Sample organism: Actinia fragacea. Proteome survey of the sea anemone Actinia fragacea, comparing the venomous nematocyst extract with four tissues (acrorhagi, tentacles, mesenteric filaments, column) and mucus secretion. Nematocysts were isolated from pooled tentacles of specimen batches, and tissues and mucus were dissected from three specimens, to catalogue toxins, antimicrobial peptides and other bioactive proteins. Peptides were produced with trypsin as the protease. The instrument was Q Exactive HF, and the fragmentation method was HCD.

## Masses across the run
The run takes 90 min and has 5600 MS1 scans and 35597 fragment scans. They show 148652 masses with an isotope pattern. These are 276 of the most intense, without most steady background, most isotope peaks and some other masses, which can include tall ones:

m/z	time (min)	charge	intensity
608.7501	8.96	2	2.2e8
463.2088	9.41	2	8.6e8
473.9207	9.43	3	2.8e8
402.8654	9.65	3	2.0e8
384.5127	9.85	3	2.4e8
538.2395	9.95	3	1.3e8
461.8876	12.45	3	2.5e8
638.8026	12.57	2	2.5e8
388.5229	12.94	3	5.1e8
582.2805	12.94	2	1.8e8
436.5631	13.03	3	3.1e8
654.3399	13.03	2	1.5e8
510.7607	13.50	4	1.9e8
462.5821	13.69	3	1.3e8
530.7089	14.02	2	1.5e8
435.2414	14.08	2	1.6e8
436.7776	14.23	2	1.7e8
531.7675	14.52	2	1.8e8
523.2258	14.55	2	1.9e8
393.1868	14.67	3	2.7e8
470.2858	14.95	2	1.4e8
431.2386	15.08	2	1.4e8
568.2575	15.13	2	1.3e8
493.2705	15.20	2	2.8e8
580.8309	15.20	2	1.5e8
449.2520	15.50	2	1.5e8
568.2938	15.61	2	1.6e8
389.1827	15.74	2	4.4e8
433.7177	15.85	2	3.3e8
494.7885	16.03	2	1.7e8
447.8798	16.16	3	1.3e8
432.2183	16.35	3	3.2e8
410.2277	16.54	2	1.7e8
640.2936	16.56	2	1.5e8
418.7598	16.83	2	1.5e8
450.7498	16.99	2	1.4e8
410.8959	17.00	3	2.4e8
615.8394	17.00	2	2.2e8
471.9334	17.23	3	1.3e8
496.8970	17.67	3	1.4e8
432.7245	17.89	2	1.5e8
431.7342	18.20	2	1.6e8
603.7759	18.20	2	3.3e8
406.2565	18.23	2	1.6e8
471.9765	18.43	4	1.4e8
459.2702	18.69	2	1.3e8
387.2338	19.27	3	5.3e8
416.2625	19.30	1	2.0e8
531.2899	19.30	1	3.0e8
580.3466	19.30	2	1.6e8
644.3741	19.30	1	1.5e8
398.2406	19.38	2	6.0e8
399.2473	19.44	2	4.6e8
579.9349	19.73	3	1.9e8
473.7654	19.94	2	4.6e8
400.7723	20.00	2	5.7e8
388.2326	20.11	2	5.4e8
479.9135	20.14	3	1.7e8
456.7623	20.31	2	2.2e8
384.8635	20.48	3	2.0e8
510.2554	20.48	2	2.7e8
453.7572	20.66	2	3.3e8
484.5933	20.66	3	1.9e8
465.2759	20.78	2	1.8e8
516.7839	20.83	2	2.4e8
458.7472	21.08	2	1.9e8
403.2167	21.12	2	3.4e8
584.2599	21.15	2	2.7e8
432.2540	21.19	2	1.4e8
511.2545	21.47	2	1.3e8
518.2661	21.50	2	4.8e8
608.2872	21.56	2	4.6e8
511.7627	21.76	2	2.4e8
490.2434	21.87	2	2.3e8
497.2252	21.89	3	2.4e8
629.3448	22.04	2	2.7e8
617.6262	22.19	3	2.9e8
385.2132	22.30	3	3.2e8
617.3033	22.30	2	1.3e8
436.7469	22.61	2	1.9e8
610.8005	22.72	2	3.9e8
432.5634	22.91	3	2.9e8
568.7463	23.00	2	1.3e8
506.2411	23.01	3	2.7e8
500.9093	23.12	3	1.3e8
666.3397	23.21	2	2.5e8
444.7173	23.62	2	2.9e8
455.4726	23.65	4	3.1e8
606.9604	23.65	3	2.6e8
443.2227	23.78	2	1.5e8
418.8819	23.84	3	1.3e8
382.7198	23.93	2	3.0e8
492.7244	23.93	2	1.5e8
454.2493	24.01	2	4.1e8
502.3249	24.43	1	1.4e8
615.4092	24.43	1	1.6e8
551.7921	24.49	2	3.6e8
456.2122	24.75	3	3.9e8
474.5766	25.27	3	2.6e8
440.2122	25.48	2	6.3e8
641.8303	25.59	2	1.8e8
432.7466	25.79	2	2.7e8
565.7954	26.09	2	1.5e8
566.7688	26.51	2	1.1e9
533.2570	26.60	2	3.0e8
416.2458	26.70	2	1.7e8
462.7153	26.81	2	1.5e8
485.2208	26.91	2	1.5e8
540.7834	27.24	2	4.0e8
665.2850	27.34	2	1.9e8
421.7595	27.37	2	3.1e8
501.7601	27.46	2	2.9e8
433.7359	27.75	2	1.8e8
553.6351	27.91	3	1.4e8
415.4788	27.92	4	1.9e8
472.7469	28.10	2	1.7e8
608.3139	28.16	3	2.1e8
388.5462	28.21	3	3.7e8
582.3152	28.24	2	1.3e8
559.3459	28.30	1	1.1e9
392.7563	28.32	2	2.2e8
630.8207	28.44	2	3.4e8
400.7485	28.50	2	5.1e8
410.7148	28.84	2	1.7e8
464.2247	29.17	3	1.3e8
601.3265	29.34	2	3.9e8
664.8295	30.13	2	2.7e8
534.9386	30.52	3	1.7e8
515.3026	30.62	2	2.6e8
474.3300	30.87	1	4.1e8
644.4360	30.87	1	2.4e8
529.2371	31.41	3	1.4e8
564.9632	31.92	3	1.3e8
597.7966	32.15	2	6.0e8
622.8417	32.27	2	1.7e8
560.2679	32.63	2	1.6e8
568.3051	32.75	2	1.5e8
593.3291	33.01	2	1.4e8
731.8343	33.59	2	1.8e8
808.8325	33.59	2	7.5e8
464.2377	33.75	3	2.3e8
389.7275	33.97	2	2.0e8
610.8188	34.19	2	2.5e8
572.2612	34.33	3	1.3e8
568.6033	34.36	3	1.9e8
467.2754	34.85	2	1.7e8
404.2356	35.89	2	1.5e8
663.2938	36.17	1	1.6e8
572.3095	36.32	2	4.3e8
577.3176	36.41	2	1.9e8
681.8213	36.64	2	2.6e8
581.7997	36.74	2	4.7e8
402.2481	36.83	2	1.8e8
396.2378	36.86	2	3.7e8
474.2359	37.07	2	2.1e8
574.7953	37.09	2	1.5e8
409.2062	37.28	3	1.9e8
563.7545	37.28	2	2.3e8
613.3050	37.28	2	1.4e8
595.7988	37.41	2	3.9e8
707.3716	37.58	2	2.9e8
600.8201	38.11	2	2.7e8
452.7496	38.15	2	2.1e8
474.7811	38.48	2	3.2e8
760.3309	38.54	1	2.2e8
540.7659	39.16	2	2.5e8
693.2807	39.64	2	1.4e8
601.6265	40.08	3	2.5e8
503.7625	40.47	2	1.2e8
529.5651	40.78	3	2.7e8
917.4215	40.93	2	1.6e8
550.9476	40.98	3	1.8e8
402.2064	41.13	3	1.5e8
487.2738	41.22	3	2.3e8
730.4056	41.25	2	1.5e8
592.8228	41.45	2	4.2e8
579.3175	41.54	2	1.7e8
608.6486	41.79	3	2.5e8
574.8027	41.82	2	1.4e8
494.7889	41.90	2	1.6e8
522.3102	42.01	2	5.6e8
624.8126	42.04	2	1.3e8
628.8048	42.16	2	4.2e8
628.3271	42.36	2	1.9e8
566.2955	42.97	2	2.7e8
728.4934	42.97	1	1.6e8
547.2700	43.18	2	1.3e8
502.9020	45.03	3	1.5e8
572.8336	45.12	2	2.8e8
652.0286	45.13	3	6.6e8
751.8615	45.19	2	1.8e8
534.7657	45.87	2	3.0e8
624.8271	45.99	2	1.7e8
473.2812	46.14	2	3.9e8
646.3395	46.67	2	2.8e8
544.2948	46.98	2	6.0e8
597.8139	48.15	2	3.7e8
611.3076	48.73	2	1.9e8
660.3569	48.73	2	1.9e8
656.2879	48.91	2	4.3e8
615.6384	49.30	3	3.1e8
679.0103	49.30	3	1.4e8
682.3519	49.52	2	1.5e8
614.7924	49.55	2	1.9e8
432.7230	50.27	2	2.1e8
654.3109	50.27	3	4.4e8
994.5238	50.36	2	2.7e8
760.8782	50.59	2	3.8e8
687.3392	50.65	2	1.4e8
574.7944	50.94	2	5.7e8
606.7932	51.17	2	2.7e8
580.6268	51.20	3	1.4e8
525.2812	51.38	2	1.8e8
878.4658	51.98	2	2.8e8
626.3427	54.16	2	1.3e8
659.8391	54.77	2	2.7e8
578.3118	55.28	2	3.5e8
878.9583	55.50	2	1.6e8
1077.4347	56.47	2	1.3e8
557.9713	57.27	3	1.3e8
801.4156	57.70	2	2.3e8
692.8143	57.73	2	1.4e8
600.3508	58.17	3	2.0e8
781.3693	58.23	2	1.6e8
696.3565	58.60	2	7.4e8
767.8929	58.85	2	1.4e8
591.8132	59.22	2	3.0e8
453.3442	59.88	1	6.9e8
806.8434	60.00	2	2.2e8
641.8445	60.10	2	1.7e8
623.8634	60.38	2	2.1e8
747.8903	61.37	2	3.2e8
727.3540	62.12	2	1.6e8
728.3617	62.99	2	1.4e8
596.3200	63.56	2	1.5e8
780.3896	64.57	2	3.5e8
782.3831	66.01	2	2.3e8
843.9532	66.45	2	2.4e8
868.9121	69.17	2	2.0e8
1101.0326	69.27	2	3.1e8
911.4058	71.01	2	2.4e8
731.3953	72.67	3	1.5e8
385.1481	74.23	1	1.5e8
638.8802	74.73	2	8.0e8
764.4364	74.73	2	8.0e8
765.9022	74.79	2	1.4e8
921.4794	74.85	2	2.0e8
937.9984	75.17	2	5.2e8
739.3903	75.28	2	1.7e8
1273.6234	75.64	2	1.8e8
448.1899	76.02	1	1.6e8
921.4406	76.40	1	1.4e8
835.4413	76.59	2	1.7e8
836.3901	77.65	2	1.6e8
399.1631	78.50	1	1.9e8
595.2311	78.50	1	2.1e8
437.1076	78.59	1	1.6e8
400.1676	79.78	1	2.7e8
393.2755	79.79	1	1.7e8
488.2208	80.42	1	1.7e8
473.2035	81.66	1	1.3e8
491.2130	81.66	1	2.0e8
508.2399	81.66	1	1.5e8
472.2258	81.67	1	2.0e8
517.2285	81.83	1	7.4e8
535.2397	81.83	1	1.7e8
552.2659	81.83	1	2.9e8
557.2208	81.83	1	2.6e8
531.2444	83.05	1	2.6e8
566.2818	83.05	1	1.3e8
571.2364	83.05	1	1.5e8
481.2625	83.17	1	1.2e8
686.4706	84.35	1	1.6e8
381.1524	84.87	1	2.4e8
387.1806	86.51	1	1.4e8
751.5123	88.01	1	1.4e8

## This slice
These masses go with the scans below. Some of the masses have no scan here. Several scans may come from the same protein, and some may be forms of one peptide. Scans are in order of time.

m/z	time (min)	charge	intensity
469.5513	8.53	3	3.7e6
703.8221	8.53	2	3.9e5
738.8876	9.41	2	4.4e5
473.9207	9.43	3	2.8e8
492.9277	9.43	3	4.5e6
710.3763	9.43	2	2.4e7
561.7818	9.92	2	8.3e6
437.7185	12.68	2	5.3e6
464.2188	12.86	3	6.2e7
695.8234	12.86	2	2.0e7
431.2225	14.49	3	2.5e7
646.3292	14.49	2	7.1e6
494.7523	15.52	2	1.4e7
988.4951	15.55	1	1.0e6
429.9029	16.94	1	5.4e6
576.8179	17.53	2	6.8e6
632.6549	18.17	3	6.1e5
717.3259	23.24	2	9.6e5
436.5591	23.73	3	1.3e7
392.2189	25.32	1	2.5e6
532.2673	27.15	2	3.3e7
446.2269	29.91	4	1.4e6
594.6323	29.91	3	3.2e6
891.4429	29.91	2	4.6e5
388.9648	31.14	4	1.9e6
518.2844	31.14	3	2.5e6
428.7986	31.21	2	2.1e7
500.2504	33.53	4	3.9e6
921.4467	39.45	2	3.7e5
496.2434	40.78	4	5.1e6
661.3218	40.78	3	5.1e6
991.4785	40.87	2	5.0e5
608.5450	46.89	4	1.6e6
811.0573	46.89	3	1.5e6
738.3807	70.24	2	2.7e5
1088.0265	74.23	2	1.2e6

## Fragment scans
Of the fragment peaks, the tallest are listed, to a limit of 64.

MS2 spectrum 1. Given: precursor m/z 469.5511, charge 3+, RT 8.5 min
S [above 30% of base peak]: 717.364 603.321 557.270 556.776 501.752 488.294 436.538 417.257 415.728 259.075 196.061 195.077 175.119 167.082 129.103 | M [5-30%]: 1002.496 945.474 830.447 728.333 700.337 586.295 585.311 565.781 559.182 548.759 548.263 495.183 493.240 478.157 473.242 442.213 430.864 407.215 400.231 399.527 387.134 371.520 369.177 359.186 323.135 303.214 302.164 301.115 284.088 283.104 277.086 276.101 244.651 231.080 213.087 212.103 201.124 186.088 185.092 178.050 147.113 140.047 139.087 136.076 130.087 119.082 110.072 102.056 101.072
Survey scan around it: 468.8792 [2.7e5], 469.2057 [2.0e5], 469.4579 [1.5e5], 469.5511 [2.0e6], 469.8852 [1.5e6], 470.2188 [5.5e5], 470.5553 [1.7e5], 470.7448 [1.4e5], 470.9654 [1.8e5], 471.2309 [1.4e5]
Interpreted peaks:
y10-NH3++: 557.270
y6: 717.364
y5: 603.321
b2-H2O: 259.075
y4: 488.294
y9++: 501.752
y7++: 415.728
y10-H2O++: 556.776
y1: 175.119
y3: 417.257
y6-NH3: 700.337
y6++: 359.186
immonium Q: 101.072
y4++: 244.651
a1: 102.056
b2-CH4SO: 213.087
y8++: 473.242
y2: 303.214
QGD internal: 301.115
M[+15.9949]Q internal: 276.101
y7: 830.447
y5++: 302.164
y10++: 565.781
y5-H2O: 585.311
b2: 277.086
y7-NH3++: 407.215
b3-H2O: 387.134
y9-NH3++: 493.240
y3-NH3: 400.231
y9: 1002.496
QG internal: 186.088
y8: 945.474
b5-H2O: 559.182
y5-NH3: 586.295
Putative peptide: EM[+15.9949]QGDLNDANKR (0.99)
From: Major antigen-like (LOC116302485, A0A6P8ILG1, Actinia tenebrosa)

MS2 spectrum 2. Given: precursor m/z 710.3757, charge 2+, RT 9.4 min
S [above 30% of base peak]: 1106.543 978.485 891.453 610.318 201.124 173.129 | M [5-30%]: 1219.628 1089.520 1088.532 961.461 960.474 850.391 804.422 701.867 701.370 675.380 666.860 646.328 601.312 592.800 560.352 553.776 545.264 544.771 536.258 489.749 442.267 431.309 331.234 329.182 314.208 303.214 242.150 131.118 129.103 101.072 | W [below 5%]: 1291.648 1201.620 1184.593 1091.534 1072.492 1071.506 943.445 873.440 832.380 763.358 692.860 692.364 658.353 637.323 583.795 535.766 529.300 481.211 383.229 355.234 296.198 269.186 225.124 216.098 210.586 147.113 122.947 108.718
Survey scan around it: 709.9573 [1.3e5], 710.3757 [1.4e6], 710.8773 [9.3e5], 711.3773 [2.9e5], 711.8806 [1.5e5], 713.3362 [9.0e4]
Interpreted peaks:
y8: 978.485
b2: 201.124
a2: 173.129
y10++: 610.318
y9: 1106.543
y7: 891.453
LQ internal: 242.150
y10: 1219.628
b3: 314.208
y9-NH3++: 545.264
y9++: 553.776
y9-NH3: 1089.520
y4: 560.352
parent-NH3++: 701.867
y3: 431.309
y9-H2O++: 544.771
parent-H2O++: 701.370
y5: 675.380
y6: 804.422
immonium Q: 101.072
y9-H2O: 1088.532
y2: 303.214
y10-H2O++: 601.312
y8-H2O: 960.474
y11++: 666.860
y1-H2O: 129.103
y8++: 489.749
b4: 442.267
y8-NH3: 961.461
LQS internal: 329.182
QS internal: 216.098
b11++: 637.323
b5: 529.300
y5-NH3: 658.353
b3-H2O: 296.198
y10-H2O: 1201.620
y1: 147.113
y7-H2O: 873.440
LLQ internal: 355.234
Putative peptide: SLLQSSEDEKRK (0.99)
From: Major antigen-like (LOC116302485, A0A6P8ILG1, Actinia tenebrosa)

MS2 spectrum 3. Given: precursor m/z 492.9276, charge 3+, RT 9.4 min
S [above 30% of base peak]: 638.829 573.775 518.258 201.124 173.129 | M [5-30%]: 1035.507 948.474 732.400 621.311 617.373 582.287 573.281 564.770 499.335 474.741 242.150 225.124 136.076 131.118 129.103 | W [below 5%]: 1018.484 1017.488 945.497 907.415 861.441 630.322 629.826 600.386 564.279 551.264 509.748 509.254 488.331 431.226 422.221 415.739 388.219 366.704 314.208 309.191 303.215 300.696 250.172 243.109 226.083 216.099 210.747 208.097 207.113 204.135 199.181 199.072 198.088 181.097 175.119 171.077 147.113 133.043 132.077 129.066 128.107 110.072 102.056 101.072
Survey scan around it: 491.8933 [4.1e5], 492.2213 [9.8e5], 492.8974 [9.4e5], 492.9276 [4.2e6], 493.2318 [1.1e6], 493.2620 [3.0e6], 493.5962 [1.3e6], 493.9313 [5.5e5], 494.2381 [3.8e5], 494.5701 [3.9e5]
Relative to scan 2, the neutral mass is about 57.02 Da heavier. The peaks in common include that scan's b2, b3, y1 and y2. Shifted by that mass: that scan's y3 to 488.331, y4 to 617.373, y5 to 732.400, y6 to 861.441, y7 to 948.474.
Interpreted peaks:
a2: 173.129
y9-NH3++: 573.775
y10++: 638.829
b2: 201.124
y8++: 518.258
y8: 1035.507
y9-H2O++: 573.281
LQ internal: 242.150
y9++: 582.287
y1-H2O: 129.103
y7: 948.474
y4: 617.373
y5: 732.400
y7++: 474.741
y3: 488.331
y6: 861.441
immonium E: 102.056
immonium Q: 101.072
y10-NH3++: 630.322
y4++: 309.191
y10-H2O++: 629.826
y2: 303.215
y8-H2O++: 509.254
QS internal: 216.099
y8-NH3: 1018.484
y1: 147.113
y6++: 431.226
y8-H2O: 1017.488
y5++: 366.704
b3: 314.208
y8-NH3++: 509.748
QS-H2O internal: 198.088
y6-H2O++: 422.221
Putative peptide: SLLQSSEDEK[+57.0215]RK (0.90)
From: Major antigen-like (LOC116302485, A0A6P8ILG1, Actinia tenebrosa)

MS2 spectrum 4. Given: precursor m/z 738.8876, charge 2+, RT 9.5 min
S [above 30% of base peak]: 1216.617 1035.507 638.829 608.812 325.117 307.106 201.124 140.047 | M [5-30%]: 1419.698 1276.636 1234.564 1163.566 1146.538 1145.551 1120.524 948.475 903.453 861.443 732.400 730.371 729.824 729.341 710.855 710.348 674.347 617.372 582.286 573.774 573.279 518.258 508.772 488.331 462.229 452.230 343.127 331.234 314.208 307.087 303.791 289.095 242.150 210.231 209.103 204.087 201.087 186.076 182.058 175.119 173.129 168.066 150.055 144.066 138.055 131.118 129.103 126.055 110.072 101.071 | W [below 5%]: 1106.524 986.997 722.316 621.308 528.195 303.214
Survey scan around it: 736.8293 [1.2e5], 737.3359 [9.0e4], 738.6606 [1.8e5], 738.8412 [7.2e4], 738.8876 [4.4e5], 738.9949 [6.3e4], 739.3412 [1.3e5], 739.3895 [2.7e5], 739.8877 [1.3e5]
Same neutral mass as scan 3, at another charge and at about the same time. Shared peaks include that scan's y4, y5, y6, y7, y8, y8++, y9++ and y10++.
Interpreted peaks:
y8: 1035.507
b2: 201.124
y10++: 638.829
a2: 173.129
y9: 1163.566
y9-NH3++: 573.774
y7: 948.475
y9++: 582.286
y1-H2O: 129.103
y9-NH3: 1146.538
b3: 314.208
immonium Q: 101.071
y5: 732.400
parent-NH3++: 730.371
y9-H2O++: 573.279
y3: 488.331
y4: 617.372
y8++: 518.258
y6: 861.443
y9-H2O: 1145.551
y2: 303.214
Putative peptide: SLLQSSEDEK[+57.0215]RK (0.75)
From: Major antigen-like (LOC116302485, A0A6P8ILG1, Actinia tenebrosa), if the peptide is right

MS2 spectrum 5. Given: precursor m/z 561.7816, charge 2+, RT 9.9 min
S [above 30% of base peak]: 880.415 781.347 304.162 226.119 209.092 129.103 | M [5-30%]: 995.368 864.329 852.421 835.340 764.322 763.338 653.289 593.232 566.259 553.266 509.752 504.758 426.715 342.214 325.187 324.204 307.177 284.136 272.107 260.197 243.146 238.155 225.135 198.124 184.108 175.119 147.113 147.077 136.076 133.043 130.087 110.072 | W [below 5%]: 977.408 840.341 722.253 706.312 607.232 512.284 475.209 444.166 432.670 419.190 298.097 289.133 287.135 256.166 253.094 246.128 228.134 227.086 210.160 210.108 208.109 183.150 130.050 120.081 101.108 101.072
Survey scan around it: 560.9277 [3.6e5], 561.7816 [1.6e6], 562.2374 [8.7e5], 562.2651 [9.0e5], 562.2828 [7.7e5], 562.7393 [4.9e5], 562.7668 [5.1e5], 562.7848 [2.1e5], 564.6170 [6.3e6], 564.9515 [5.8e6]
Interpreted peaks:
y2: 304.162
y7: 880.415
y6: 781.347
b2-NH3: 226.119
b2: 243.146
b3: 342.214
y1: 175.119
y5: 653.289
y6-NH3: 764.322
y6-H2O: 763.338
b3-NH3: 325.187
b3-H2O: 324.204
y8++: 504.758
parent-NH3++: 553.266
b2-H2O: 225.135
y4: 566.259
immonium Q: 101.072
VQ internal: 228.134
immonium K: 101.108
y2-NH3: 287.135
immonium F: 120.081
y3: 419.190
Putative peptide: NKVQSFDER (0.99)
From: Major antigen-like (LOC116302485, A0A6P8ILG1, Actinia tenebrosa)

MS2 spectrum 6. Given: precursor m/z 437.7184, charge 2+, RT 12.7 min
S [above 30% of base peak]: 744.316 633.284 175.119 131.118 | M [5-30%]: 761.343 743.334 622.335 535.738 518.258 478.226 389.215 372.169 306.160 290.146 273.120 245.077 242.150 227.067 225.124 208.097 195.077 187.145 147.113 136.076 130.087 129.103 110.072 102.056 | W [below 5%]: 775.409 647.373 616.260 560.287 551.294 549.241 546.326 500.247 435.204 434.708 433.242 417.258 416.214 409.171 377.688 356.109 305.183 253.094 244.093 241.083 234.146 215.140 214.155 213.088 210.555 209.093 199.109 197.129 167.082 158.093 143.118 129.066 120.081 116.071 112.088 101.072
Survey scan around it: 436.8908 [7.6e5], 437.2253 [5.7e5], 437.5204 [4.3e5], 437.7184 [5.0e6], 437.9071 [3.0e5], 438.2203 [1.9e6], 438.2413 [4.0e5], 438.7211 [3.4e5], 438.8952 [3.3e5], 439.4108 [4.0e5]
Interpreted peaks:
y5: 633.284
y1: 175.119
y6-NH3: 744.316
y4: 518.258
y6: 761.343
b2: 242.150
y6-H2O++: 372.169
y3: 389.215
y2: 290.146
b2-NH3: 225.124
DE internal: 245.077
immonium E: 102.056
y2-NH3: 273.120
y6-H2O: 743.334
DE-H2O internal: 227.067
y4-H2O: 500.247
immonium Q: 101.072
immonium R-NH3: 112.088
y1-NH3: 158.093
y5-NH3: 616.260
a2: 214.155
QD internal: 244.093
Putative peptide: LQDEVDR (0.99)
From: Major antigen-like (LOC116302485, A0A6P8ILG1, Actinia tenebrosa)

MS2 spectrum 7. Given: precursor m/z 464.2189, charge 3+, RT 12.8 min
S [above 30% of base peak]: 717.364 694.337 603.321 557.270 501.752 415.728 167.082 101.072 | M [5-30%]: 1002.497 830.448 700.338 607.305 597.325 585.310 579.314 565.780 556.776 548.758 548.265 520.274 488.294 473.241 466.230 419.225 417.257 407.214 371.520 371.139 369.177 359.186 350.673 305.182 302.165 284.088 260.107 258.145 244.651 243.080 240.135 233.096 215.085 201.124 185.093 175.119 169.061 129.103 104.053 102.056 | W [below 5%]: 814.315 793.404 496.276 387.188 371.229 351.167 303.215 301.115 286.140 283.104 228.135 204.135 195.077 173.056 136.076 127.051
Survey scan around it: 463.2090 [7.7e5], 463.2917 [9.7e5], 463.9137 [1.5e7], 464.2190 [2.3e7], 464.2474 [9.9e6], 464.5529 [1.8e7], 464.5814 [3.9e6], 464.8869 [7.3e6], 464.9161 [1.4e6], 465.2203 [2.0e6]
Against scan 1, this peptide measures about 16.00 Da lighter. Recurring here: that scan's y6, y6++, y7, y7++, y8++, y9, y9++ and y10++.
Interpreted peaks:
y6: 717.364
y10-NH3++: 557.270
immonium Q: 101.072
y5: 603.321
y9++: 501.752
y7++: 415.728
y4: 488.294
y6++: 359.186
y10-H2O++: 556.776
a2: 233.096
y1: 175.119
b2-H2O: 243.080
y6-NH3: 700.338
immonium M: 104.053
y3: 417.257
a1: 102.056
y8++: 473.241
b3-H2O: 371.139
y7: 830.448
y6-NH3++: 350.673
y5-H2O: 585.310
y4++: 244.651
y7-NH3++: 407.214
y10++: 565.780
MQ internal: 260.107
y5++: 302.165
y9: 1002.497
GDL internal: 286.140
LN internal: 228.135
QGD internal: 301.115
y2: 303.215
GD internal: 173.056
Putative peptide: EMQGDLNDANKR (0.99)
From: Major antigen-like (LOC116302485, A0A6P8ILG1, Actinia tenebrosa)
Likely interfering peptide: EKEPLVSSTNTGK (3+, m/z 463.91): y2 204.135, b2 258.145, y3 305.182, b3 387.188, y4 419.225, y5 520.274, b5 597.325, y6 607.305, y7 694.337, y8 793.404

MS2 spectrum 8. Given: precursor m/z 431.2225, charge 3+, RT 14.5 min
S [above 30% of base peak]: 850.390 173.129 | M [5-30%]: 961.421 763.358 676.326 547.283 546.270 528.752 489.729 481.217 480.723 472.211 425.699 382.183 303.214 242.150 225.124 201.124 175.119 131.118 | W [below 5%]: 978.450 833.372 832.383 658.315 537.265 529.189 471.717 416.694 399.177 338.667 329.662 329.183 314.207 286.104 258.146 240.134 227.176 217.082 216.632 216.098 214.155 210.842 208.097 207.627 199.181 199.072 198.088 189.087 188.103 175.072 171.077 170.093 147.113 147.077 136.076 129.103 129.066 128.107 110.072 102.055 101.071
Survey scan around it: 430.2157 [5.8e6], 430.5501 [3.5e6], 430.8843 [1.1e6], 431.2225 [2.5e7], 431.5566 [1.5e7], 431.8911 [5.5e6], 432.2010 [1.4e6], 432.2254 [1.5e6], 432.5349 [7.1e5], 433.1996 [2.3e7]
Relative to scan 2, this peptide measures about 128.09 Da lighter. Shared peaks include scan 2's b2 and b3. Shifted by that mass: that scan's y2 to 175.119 (y1 here), y3 to 303.214 (y2 here), y5 to 547.283 (y4 here), y6 to 676.326 (y5 here), y7 to 763.358 (y6 here).
Interpreted peaks:
a2: 173.129
y7: 850.390
y8-NH3++: 481.217
b2: 201.124
y8-H2O++: 480.723
y6: 763.358
LQ internal: 242.150
y2: 303.214
y7++: 425.699
y4: 547.283
y1: 175.119
y5: 676.326
y6++: 382.183
y9++: 546.270
y8-NH3: 961.421
y8++: 489.729
LL-CO internal: 199.181
immonium Q: 101.071
y8: 978.450
immonium E: 102.055
SE-H2O internal: 199.072
y3-H2O++: 207.627
y7-NH3: 833.372
QS-H2O internal: 198.088
QS internal: 216.098
y7-H2O: 832.383
SS-CO internal: 147.077
y7-H2O++: 416.694
y5++: 338.667
y5-H2O++: 329.662
SE internal: 217.082
y5-H2O: 658.315
y9-H2O++: 537.265
LQ-CO internal: 214.155
SS internal: 175.072
LQS internal: 329.183
QS-CO internal: 188.103
SE-CO internal: 189.087
y3++: 216.632
EK-H2O internal: 240.134
b3: 314.207
EK internal: 258.146
LL internal: 227.176
Putative peptide: SLLQSSEDEKR (0.99)
From: Major antigen-like (LOC116302485, A0A6P8ILG1, Actinia tenebrosa)

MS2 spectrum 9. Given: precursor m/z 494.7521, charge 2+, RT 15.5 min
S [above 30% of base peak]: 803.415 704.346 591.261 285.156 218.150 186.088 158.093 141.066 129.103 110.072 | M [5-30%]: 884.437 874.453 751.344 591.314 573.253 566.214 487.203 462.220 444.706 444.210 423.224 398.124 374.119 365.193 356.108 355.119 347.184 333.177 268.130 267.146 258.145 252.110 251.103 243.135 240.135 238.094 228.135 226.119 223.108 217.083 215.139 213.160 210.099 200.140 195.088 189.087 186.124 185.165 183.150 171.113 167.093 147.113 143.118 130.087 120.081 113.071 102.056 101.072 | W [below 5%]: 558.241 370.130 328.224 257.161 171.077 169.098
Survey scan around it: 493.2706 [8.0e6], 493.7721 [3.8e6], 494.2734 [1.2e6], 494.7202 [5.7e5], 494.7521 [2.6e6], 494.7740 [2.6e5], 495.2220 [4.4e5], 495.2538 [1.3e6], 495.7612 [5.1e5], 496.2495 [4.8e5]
Interpreted peaks:
y6: 704.346
a2: 158.093
b2: 186.088
y7: 803.415
b3: 285.156
y1-H2O: 129.103
y2: 218.150
y5: 591.261
y1: 147.113
y4: 462.220
y3: 333.177
y1-NH3: 130.087
b3-NH3: 268.130
LE internal: 243.135
y2-H2O: 200.140
immonium E: 102.056
y5-H2O: 573.253
AV-CO internal: 143.118
LEED internal: 487.203
VL-CO internal: 185.165
y4-H2O: 444.210
EED-H2O internal: 356.108
y8: 874.453
EED internal: 374.119
VL internal: 213.160
b3-H2O: 267.146
LE-CO internal: 215.139
AV internal: 171.113
a3: 257.161
Putative peptide: NAVLEEDAK (0.99)
From: Major antigen-like (LOC116302485, A0A6P8ILG1, Actinia tenebrosa)

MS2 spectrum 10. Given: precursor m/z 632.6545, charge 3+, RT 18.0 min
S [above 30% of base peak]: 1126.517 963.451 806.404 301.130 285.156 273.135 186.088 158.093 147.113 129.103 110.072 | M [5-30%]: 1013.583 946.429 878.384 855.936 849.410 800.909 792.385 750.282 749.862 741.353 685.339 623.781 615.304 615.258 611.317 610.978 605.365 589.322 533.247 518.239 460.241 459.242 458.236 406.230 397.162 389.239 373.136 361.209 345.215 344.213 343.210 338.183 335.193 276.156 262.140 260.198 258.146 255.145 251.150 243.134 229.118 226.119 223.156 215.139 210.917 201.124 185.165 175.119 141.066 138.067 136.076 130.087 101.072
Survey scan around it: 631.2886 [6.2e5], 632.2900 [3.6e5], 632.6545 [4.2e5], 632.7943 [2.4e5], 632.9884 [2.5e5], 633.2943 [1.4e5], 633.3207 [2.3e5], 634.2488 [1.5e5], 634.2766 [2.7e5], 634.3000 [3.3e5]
Relative to scan 9, this peptide measures about 907.45 Da heavier. Shared peaks include scan 9's b2, b3 and y1.
Interpreted peaks:
immonium H: 110.072
y1-H2O: 129.103
b2: 186.088
a2: 158.093
y14++: 806.404
b3: 285.156
y1: 147.113
y13++: 749.862
y2: 262.140
y1-NH3: 130.087
y15++: 855.936
y12++: 685.339
y3: 361.209
immonium Q: 101.072
y13-NH3++: 741.353
Putative peptide: NAVLEEDAKNHQSVVDK (0.99)
From: Major antigen-like (LOC116302485, A0A6P8ILG1, Actinia tenebrosa)
Likely interfering peptide: HYNGPEVEYR (2+, m/z 632.29): y1 175.119, b2 301.130, y2 338.183, y6 792.385, y7 849.410, y8 963.451, y9 1126.517

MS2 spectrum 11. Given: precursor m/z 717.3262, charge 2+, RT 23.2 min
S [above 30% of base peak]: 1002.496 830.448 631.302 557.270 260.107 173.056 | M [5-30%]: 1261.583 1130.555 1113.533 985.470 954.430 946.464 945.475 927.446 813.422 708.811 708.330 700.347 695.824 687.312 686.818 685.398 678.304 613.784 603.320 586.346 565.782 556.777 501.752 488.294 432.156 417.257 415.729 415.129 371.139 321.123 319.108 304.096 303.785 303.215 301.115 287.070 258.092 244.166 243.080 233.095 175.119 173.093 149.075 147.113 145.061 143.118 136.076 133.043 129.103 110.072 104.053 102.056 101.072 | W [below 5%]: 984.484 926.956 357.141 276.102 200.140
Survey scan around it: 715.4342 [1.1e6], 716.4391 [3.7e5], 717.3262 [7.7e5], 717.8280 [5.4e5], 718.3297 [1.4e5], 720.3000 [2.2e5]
Compared with scan 7, this peptide measures about 43.00 Da heavier. Shared peaks include scan 7's y3, y4, y5, y7, y7++, y9, y9++ and y10++.
Interpreted peaks:
y9: 1002.496
b1: 173.056
y7: 830.448
y11++: 631.302
y10-NH3++: 557.270
MQ internal: 260.107
immonium Q: 101.072
y4: 488.294
immonium M: 104.053
y1: 175.119
y10: 1130.555
y8: 945.475
y5: 603.320
y10-NH3: 1113.533
b2: 304.096
y10-H2O++: 556.777
a1: 145.061
parent-NH3++: 708.811
b3: 432.156
y10++: 565.782
y9++: 501.752
y9-NH3: 985.470
QGD internal: 301.115
b3-NH3: 415.129
immonium E: 102.056
y7++: 415.729
y3: 417.257
y7-NH3: 813.422
y2: 303.215
y9-H2O: 984.484
a2: 276.102
Putative peptide: [+43.0058]-EMQGDLNDANKR (0.90)
From: Major antigen-like (LOC116302485, A0A6P8ILG1, Actinia tenebrosa)

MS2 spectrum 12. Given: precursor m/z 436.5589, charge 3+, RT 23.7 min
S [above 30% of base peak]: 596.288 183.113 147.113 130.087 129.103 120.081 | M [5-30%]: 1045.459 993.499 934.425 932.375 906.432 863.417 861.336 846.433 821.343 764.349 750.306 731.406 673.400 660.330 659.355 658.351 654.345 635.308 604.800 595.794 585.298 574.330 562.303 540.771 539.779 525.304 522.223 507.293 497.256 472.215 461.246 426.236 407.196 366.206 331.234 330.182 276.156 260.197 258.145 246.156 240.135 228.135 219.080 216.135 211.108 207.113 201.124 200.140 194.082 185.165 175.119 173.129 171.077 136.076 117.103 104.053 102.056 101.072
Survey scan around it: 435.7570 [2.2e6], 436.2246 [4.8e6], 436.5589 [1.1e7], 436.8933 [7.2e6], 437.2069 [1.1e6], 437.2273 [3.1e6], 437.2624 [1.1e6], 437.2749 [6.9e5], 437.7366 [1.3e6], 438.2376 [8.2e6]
Interpreted peaks:
y1-H2O: 129.103
y1: 147.113
immonium F: 120.081
y1-NH3: 130.087
y10-NH3++: 596.288
y9++: 540.771
b2-NH3: 211.108
y6++: 366.206
immonium E: 102.056
y7: 846.433
b2: 228.135
y3: 331.234
y10-H2O++: 595.794
y6: 731.406
y8: 993.499
immonium Q: 101.072
y2: 260.197
y8++: 497.256
a2: 200.140
y10++: 604.800
ERDA internal: 472.215
Putative peptide: VQSFDERDALK (0.99)
From: Major antigen-like (LOC116302485, A0A6P8ILG1, Actinia tenebrosa)

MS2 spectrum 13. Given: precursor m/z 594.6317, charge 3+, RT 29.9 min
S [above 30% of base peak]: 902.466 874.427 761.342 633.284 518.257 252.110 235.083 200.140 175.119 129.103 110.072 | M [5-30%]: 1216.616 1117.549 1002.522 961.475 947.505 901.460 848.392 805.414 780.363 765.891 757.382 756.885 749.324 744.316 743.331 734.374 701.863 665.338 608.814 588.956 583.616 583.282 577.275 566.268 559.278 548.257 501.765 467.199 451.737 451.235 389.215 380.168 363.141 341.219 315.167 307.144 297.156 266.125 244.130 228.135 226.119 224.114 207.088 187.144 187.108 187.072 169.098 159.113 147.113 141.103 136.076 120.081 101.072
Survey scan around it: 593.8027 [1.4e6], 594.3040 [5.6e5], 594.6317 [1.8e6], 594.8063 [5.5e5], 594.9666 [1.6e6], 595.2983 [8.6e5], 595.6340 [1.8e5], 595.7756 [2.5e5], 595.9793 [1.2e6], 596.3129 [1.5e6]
Compared with scan 6, this peptide measures about 907.45 Da heavier. The peaks in common include that scan's y1, y3, y4, y5 and y6.
Interpreted peaks:
b2: 252.110
y6: 761.342
b2-NH3: 235.083
immonium H: 110.072
y1: 175.119
y5: 633.284
y7: 874.427
y4: 518.257
y6-NH3: 744.316
y9: 1117.549
DK internal: 244.130
b3: 380.168
y13-NH3++: 757.382
y12++: 701.863
y8: 1002.522
SV internal: 187.108
y3: 389.215
parent-NH3+++: 588.956
SV-H2O internal: 169.098
b5-H2O: 548.257
y10: 1216.616
b5: 566.268
b7: 780.363
a2: 224.114
b3-NH3: 363.141
y6-H2O: 743.331
b6: 665.338
y9++: 559.278
y13-H2O++: 756.885
y8++: 501.765
SV-CO internal: 159.113
y10++: 608.814
immonium Q: 101.072
b4: 467.199
y13++: 765.891
HQ internal: 266.125
QSV-H2O internal: 297.156
QSV internal: 315.167
Putative peptide: NHQSVVDKLQDEVDR (0.99)
From: Major antigen-like (LOC116302485, A0A6P8ILG1, Actinia tenebrosa)

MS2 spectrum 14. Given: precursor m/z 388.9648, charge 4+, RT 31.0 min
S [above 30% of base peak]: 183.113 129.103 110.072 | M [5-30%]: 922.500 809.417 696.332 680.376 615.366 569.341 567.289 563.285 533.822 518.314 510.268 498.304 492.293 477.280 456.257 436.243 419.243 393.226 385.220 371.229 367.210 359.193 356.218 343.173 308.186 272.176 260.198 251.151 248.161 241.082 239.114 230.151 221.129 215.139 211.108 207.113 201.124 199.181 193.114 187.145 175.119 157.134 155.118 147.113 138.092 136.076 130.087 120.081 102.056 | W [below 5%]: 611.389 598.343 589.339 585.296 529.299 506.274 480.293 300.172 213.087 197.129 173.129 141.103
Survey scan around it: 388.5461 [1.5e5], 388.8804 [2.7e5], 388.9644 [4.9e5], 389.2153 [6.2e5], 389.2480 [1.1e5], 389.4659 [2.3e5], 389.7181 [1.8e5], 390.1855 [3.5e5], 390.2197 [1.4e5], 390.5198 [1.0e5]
Interpreted peaks:
immonium H: 110.072
y1-H2O: 129.103
y1: 147.113
a1: 102.056
y3: 385.220
a2: 201.124
y2: 248.161
y3-H2O: 367.210
y4: 498.304
y1-NH3: 130.087
b7-H2O: 809.417
LRAD internal: 456.257
y9++: 533.822
b2-H2O: 211.108
y3++: 193.114
RAD internal: 343.173
y8++: 477.280
y9+++: 356.218
y2-H2O: 230.151
y5: 611.389
y10++: 598.343
y4-H2O: 480.293
y10-H2O++: 589.339
Putative peptide: EVEELRADLIHTK (0.99)
From: Major antigen-like (LOC116302485, A0A6P8ILG1, Actinia tenebrosa)

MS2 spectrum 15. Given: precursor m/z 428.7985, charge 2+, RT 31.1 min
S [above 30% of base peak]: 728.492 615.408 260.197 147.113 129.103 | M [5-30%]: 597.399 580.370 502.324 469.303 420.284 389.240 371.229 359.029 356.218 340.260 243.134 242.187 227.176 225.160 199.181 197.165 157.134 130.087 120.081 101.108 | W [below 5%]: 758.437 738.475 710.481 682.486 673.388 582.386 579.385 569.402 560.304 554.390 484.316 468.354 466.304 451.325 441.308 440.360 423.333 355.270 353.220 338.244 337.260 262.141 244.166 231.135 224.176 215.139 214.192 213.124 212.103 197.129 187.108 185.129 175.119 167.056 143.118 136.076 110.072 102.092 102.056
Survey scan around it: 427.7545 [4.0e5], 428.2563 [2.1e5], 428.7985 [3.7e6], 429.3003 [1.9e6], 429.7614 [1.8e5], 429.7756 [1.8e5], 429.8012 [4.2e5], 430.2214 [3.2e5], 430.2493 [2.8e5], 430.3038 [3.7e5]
Interpreted peaks:
y1-H2O: 129.103
y5: 615.408
y6: 728.492
y2: 260.197
y1: 147.113
LIE internal: 356.218
y1-NH3: 130.087
LL internal: 227.176
y4: 502.324
LLIE internal: 469.303
parent-NH3++: 420.284
y3-H2O: 371.229
y3: 389.240
LL-CO internal: 199.181
IE internal: 243.134
b2: 242.187
b5: 597.399
b2-NH3: 225.160
a1: 101.108
b5-NH3: 580.370
LLI internal: 340.260
b2-H2O: 224.176
b3-NH3: 338.244
b3: 355.270
immonium E: 102.056
IE-CO internal: 215.139
b6: 710.481
b4: 468.354
y4-H2O: 484.316
b3-H2O: 337.260
a5: 569.402
a4: 440.360
a2: 214.192
b4-NH3: 451.325
b5-H2O: 579.385
a6: 682.486
Putative peptide: KLLIELK (0.98)
From: Major antigen-like (LOC116302485, A0A6P8ILG1, Actinia tenebrosa)

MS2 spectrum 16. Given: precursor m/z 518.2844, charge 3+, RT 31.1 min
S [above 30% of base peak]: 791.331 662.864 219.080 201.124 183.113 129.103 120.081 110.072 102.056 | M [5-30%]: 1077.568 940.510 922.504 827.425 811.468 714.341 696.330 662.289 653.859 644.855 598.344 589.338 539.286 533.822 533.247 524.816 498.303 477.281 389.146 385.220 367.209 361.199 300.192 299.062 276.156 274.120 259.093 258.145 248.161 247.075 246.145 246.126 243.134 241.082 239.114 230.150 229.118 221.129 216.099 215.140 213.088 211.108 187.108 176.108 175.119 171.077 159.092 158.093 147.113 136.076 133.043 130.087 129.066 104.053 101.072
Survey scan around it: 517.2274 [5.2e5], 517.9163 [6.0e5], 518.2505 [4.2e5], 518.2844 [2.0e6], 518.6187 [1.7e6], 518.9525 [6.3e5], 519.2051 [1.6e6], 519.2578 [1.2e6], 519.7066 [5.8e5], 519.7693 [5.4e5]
Same neutral mass as scan 14, in a different charge state and at about the same time. Shared peaks include scan 14's y1, y2, y3, y4, y8++, y9++ and y10++.
Interpreted peaks:
a2: 201.124
immonium H: 110.072
a1: 102.056
y11++: 662.864
y1-H2O: 129.103
y11-H2O++: 653.859
y2: 248.161
y10++: 598.344
y1: 147.113
y9++: 533.822
b2-H2O: 211.108
y3: 385.220
y10-H2O++: 589.338
y3-H2O: 367.209
y1-NH3: 130.087
b2: 229.118
y8++: 477.281
y9-H2O++: 524.816
y2-H2O: 230.150
b7: 827.425
y4: 498.303
Putative peptide: EVEELRADLIHTK (0.98)
From: Major antigen-like (LOC116302485, A0A6P8ILG1, Actinia tenebrosa)

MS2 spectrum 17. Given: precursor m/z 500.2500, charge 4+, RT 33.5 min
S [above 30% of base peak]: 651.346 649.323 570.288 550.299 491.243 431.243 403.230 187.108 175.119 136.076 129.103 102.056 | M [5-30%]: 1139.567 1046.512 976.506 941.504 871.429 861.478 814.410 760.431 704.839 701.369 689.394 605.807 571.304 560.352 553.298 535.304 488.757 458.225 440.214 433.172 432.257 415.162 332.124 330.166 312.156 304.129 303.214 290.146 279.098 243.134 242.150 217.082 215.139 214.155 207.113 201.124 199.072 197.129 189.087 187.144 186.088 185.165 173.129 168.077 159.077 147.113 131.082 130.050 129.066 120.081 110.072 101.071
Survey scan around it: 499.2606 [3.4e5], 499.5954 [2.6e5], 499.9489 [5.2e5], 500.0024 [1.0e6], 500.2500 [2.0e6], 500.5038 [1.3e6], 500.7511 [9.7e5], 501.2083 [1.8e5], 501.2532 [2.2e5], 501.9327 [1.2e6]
Interpreted peaks:
immonium Y: 136.076
y9++: 570.288
y1: 175.119
immonium E: 102.056
y11++: 649.323
y7++: 431.243
y8++: 488.757
b4-H2O: 440.214
SE internal: 217.082
y2: 303.214
b4: 458.225
y8: 976.506
y6: 760.431
y10++: 605.807
y7: 861.478
a1: 101.071
SE-H2O internal: 199.072
SA-CO internal: 131.082
y4: 560.352
b5: 571.304
a2: 214.155
b3-NH3: 312.156
b5-H2O: 553.298
y5: 689.394
b2: 242.150
ISE internal: 330.166
SE-CO internal: 189.087
y12-H2O++: 704.839
YD internal: 279.098
SA internal: 159.077
IS-CO internal: 173.129
EL-CO internal: 215.139
y3: 432.257
IS internal: 201.124
y9: 1139.567
EL internal: 243.134
Putative peptide: QISELESAYDTAEKEKR picked at isotope +1 (0.90)
From: Major antigen-like (LOC116302485, A0A6P8ILG1, Actinia tenebrosa)

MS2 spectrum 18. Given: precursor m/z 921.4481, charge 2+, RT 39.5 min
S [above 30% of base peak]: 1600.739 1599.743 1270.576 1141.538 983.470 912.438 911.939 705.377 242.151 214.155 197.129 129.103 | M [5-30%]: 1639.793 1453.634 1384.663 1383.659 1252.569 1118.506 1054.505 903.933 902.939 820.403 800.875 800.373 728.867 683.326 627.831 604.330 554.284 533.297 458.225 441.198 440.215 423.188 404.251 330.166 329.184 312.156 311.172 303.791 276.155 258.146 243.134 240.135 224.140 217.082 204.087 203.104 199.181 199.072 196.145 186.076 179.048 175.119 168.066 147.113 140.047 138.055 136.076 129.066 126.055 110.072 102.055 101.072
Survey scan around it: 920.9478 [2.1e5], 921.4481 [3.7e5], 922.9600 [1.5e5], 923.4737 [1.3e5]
Interpreted peaks:
a2: 214.155
parent-NH3++: 912.438
y10: 1141.538
y14 isotope: 1600.739
parent-H2O++: 911.939
y11: 1270.576
y14: 1599.743
y1-H2O: 129.103
b2: 242.151
y8: 983.470
y6: 705.377
b4-NH3: 441.198
SE internal: 217.082
y9: 1054.505
y7: 820.403
y3: 404.251
y12 isotope: 1384.663
SE-H2O internal: 199.072
b5-NH3: 554.284
b4-H2O: 440.215
ISE internal: 330.166
b4: 458.225
b3-NH3: 312.156
y14++ isotope: 800.875
y11-H2O: 1252.569
EL internal: 243.134
y5: 604.330
y12: 1383.659
y1: 147.113
a1: 101.072
y2: 276.155
b3: 329.184
y14++: 800.373
immonium E: 102.055
y2-H2O: 258.146
y4: 533.297
b2-H2O: 224.140
b3-H2O: 311.172
immonium Y: 136.076
b6-NH3: 683.326
b10-H2O: 1118.506
Putative peptide: QISELESAYDTAEKEK picked at isotope +1 (0.99)
From: Major antigen-like (LOC116302485, A0A6P8ILG1, Actinia tenebrosa)

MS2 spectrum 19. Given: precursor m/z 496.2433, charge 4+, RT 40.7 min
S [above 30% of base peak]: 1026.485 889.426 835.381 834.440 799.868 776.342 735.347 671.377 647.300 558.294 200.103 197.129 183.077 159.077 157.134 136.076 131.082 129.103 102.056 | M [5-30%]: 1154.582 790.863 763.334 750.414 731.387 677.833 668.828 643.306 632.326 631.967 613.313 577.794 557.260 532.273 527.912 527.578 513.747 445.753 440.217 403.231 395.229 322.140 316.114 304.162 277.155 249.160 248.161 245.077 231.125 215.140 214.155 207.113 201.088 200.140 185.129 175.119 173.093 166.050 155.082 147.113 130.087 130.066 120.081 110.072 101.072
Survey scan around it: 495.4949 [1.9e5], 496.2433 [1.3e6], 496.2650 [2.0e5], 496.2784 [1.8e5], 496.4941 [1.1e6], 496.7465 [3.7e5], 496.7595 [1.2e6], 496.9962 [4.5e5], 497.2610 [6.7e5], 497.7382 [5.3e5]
Interpreted peaks:
b2: 200.103
y14++: 835.381
y8: 1026.485
b2-NH3: 183.077
y12++: 735.347
y13++: 799.868
y7: 889.426
y6: 776.342
y5: 647.300
immonium E: 102.056
y1: 175.119
y4: 532.273
y8++: 513.747
y10++: 613.313
y13-H2O++: 790.863
y3: 403.231
y14+++: 557.260
AED internal: 316.114
immonium H: 110.072
y2: 304.162
y11++: 677.833
immonium Q: 101.072
y11-H2O++: 668.828
y9++: 577.794
y9: 1154.582
Putative peptide: AQIAEDEAKHLEDEVER (0.99)
From: Major antigen-like (LOC116302485, A0A6P8ILG1, Actinia tenebrosa)

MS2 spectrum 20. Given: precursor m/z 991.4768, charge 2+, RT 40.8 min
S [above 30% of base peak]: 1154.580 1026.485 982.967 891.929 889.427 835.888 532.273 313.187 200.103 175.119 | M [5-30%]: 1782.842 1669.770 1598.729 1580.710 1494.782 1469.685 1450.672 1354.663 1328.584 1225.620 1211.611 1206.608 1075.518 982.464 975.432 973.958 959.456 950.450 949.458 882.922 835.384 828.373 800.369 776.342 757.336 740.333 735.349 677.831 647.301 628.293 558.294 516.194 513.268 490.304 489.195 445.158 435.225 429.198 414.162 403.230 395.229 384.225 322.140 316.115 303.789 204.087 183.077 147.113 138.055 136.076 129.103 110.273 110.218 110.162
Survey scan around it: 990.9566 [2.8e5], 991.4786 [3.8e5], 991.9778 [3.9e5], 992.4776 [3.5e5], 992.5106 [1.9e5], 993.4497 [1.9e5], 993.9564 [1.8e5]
The same neutral mass as scan 19, in a different charge state and at about the same time. Recurring here: that scan's y5, y6, y7, y8, y9, y11++, y12++ and y14++.
Interpreted peaks:
b2: 200.103
y8: 1026.485
y4: 532.273
y7: 889.427
b3: 313.187
y14++ isotope: 835.888
parent-NH3++: 982.967
y9: 1154.580
y15++: 891.929
y1: 175.119
y6: 776.342
y10: 1225.620
b10-H2O: 1075.518
y14: 1669.770
y13: 1598.729
y14++: 835.384
y12: 1469.685
y11: 1354.663
y5: 647.301
parent-H2O++: 982.464
b2-NH3: 183.077
b4: 384.225
y12++: 735.349
y3: 403.230
b13: 1450.672
b6: 628.293
y15: 1782.842
IAED internal: 429.198
b11: 1206.608
b7: 757.336
b8: 828.373
y13-H2O: 1580.710
AEDE internal: 445.158
b5: 513.268
AED internal: 316.115
y11++: 677.831
y15-H2O++: 882.922
Putative peptide: AQIAEDEAKHLEDEVER (0.99)
From: Major antigen-like (LOC116302485, A0A6P8ILG1, Actinia tenebrosa)

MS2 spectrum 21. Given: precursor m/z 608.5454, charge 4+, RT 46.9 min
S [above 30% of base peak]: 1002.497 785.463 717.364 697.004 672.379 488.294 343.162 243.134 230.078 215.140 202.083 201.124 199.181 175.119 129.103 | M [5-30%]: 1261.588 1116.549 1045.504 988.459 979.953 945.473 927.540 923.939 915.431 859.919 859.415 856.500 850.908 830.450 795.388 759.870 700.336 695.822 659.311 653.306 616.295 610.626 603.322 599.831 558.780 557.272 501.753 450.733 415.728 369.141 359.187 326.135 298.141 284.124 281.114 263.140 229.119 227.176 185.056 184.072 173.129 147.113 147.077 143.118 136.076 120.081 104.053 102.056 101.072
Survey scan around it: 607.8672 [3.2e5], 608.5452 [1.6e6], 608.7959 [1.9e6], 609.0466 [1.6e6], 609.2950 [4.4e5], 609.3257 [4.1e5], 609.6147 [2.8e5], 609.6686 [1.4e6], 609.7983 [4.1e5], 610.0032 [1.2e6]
Relative to scan 7, the neutral mass is about 1040.52 Da heavier. Recurring here: scan 7's y4, y5, y6, y6++, y7, y7++, y9 and y9++.
Interpreted peaks:
b2: 230.078
y6: 717.364
b3: 343.162
a2: 202.083
DI-CO internal: 201.124
LE-CO internal: 215.140
LE internal: 243.134
y4: 488.294
y9: 1002.497
y1: 175.119
y18+++: 697.004
IL-CO internal: 199.181
y5: 603.322
immonium Q: 101.072
y16++: 923.939
y7++: 415.728
y17++: 988.459
y14++: 795.388
y13++: 759.870
y7: 830.450
DI internal: 229.119
IL internal: 227.176
y17+++: 659.311
y9++: 501.753
y15-NH3++: 850.908
immonium E: 102.056
y16-NH3++: 915.431
y6-NH3: 700.336
y17-NH3++: 979.953
immonium M: 104.053
y6++: 359.187
y15++ isotope: 859.919
y12++: 695.822
y15++: 859.415
y11: 1261.588
y10-NH3++: 557.272
y8: 945.473
b3-NH3: 326.135
y16+++: 616.295
Putative peptide: NDILEEQAKEMQGDLNDANKR (0.99)
From: Major antigen-like (LOC116302485, A0A6P8ILG1, Actinia tenebrosa)

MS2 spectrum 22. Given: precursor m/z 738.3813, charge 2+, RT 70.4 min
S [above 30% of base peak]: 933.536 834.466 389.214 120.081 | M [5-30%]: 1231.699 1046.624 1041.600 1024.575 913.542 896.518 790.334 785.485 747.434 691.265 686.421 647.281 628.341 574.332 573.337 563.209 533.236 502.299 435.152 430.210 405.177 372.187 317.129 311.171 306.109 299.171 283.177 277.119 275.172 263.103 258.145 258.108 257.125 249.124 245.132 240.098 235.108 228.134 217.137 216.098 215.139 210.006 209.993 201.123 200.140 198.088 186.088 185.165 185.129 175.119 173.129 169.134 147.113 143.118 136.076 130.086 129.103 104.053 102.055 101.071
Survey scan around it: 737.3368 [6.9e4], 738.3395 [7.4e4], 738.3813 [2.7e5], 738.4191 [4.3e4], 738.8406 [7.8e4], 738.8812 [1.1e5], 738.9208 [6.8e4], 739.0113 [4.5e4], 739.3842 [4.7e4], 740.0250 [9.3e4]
Interpreted peaks:
immonium F: 120.081
y3: 389.214
y5: 573.337
y6: 686.421
b2: 306.109
FE internal: 277.119
y4: 502.299
y1-H2O: 129.103
y7: 785.485
EQ-H2O internal: 240.098
immonium Q: 101.071
b3: 435.152
y1: 147.113
b5: 691.265
immonium E: 102.055
ALN internal: 299.171
QQ internal: 257.125
y2: 275.172
y2-NH3: 258.145
y9: 1041.600
y3-NH3: 372.187
y8-NH3: 896.518
y8: 913.542
EQ internal: 258.108
y1-NH3: 130.086
b6: 790.334
FE-CO internal: 249.124
LA internal: 185.129
y9-NH3: 1024.575
QV-CO internal: 200.140
FEQQ internal: 533.236
b4: 563.209
QV internal: 228.134
FEQ internal: 405.177
Putative peptide: [+43.0058]-DFEQQVLALNQK (0.90)
From: Major antigen-like (LOC116302485, A0A6P8ILG1, Actinia tenebrosa)

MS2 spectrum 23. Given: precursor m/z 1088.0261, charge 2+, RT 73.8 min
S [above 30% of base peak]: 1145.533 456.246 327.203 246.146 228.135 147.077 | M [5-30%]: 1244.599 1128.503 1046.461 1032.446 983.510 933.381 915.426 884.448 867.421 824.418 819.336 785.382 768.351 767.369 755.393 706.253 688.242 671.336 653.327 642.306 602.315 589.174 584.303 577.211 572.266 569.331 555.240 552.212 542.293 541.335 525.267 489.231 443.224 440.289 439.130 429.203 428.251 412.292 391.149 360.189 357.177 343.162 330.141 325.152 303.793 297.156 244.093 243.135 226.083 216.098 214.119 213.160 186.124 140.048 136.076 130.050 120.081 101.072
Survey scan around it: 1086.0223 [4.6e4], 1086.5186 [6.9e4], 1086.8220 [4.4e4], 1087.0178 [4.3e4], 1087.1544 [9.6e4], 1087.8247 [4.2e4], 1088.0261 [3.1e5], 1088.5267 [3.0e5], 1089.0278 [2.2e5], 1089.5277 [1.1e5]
Interpreted peaks:
b3: 327.203
b2: 228.135
y1: 147.077
y2: 246.146
NVLE internal: 456.246
b10: 1145.533
NV internal: 214.119
y1-NH3: 130.050
IEN internal: 357.177
b9: 1046.461
LE internal: 243.135
b5: 569.331
NV-CO internal: 186.124
b7: 755.393
EN internal: 244.093
y3-NH3: 343.162
b4: 440.289
NSQI internal: 443.224
y3: 360.189
b8: 915.426
NSQ internal: 330.141
immonium Q: 101.072
b11: 1244.599
SQ internal: 216.098
y4: 489.231
y5: 602.315
VL internal: 213.160
EN-H2O internal: 226.083
b10-NH3: 1128.503
y5-H2O: 584.303
C[+57.0215]MV internal: 391.149
a4: 412.292
a5: 541.335
Putative peptide: INVLEGEC[+57.0215]MVVNSQIENVQ (0.99)
From: Major antigen-like (LOC116302485, A0A6P8ILG1, Actinia tenebrosa)

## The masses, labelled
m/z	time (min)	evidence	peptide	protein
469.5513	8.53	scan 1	EM[+15.9949]QGDLNDANKR	Major antigen-like (A0A6P8ILG1)
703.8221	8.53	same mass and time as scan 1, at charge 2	EM[+15.9949]QGDLNDANKR	Major antigen-like (A0A6P8ILG1)
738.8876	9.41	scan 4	SLLQSSEDEK[+57.0215]RK (uncertain)	Major antigen-like (A0A6P8ILG1), if the peptide is right
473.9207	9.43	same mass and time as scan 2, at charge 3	SLLQSSEDEKRK	Major antigen-like (A0A6P8ILG1)
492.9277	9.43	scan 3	SLLQSSEDEK[+57.0215]RK	Major antigen-like (A0A6P8ILG1)
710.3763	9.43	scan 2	SLLQSSEDEKRK	Major antigen-like (A0A6P8ILG1)
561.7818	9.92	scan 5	NKVQSFDER	Major antigen-like (A0A6P8ILG1)
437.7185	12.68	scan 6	LQDEVDR	Major antigen-like (A0A6P8ILG1)
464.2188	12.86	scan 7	EMQGDLNDANKR	Major antigen-like (A0A6P8ILG1)
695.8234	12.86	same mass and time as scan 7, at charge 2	EMQGDLNDANKR	Major antigen-like (A0A6P8ILG1)
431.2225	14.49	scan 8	SLLQSSEDEKR	Major antigen-like (A0A6P8ILG1)
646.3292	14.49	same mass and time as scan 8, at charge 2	SLLQSSEDEKR	Major antigen-like (A0A6P8ILG1)
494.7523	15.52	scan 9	NAVLEEDAK	Major antigen-like (A0A6P8ILG1)
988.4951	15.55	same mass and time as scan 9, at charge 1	NAVLEEDAK	Major antigen-like (A0A6P8ILG1)
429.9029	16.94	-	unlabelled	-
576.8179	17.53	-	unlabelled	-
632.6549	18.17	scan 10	NAVLEEDAKNHQSVVDK	Major antigen-like (A0A6P8ILG1)
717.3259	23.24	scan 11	[+43.0058]-EMQGDLNDANKR	Major antigen-like (A0A6P8ILG1)
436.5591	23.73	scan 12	VQSFDERDALK	Major antigen-like (A0A6P8ILG1)
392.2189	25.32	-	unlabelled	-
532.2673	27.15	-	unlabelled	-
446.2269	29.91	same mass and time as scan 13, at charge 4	NHQSVVDKLQDEVDR	Major antigen-like (A0A6P8ILG1)
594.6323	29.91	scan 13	NHQSVVDKLQDEVDR	Major antigen-like (A0A6P8ILG1)
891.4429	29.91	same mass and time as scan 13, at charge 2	NHQSVVDKLQDEVDR	Major antigen-like (A0A6P8ILG1)
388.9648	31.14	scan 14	EVEELRADLIHTK	Major antigen-like (A0A6P8ILG1)
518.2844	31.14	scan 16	EVEELRADLIHTK	Major antigen-like (A0A6P8ILG1)
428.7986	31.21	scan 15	KLLIELK	Major antigen-like (A0A6P8ILG1)
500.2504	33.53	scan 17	QISELESAYDTAEKEKR picked at isotope +1	Major antigen-like (A0A6P8ILG1)
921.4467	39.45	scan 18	QISELESAYDTAEKEK picked at isotope +1	Major antigen-like (A0A6P8ILG1)
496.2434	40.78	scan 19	AQIAEDEAKHLEDEVER	Major antigen-like (A0A6P8ILG1)
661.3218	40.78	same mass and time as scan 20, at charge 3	AQIAEDEAKHLEDEVER	Major antigen-like (A0A6P8ILG1)
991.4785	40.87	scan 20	AQIAEDEAKHLEDEVER	Major antigen-like (A0A6P8ILG1)
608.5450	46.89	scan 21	NDILEEQAKEMQGDLNDANKR	Major antigen-like (A0A6P8ILG1)
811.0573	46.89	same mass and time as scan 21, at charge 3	NDILEEQAKEMQGDLNDANKR	Major antigen-like (A0A6P8ILG1)
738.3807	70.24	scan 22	[+43.0058]-DFEQQVLALNQK	Major antigen-like (A0A6P8ILG1)
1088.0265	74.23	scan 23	INVLEGEC[+57.0215]MVVNSQIENVQ	Major antigen-like (A0A6P8ILG1)

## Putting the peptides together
- Scans 1, 2, 3, 5, 6, 7, 8, 9, 10, 11, 12, 13, 14, 15, 16, 17, 18, 19, 20, 21, 22 and 23: 17 peptides of Major antigen-like (LOC116302485, A0A6P8ILG1, Actinia tenebrosa). These scans cover residues 607-644, 655-683, 698-721, 760-790, 810-828 and 864-876 of its 2835 residues. Scan 4 may belong here too.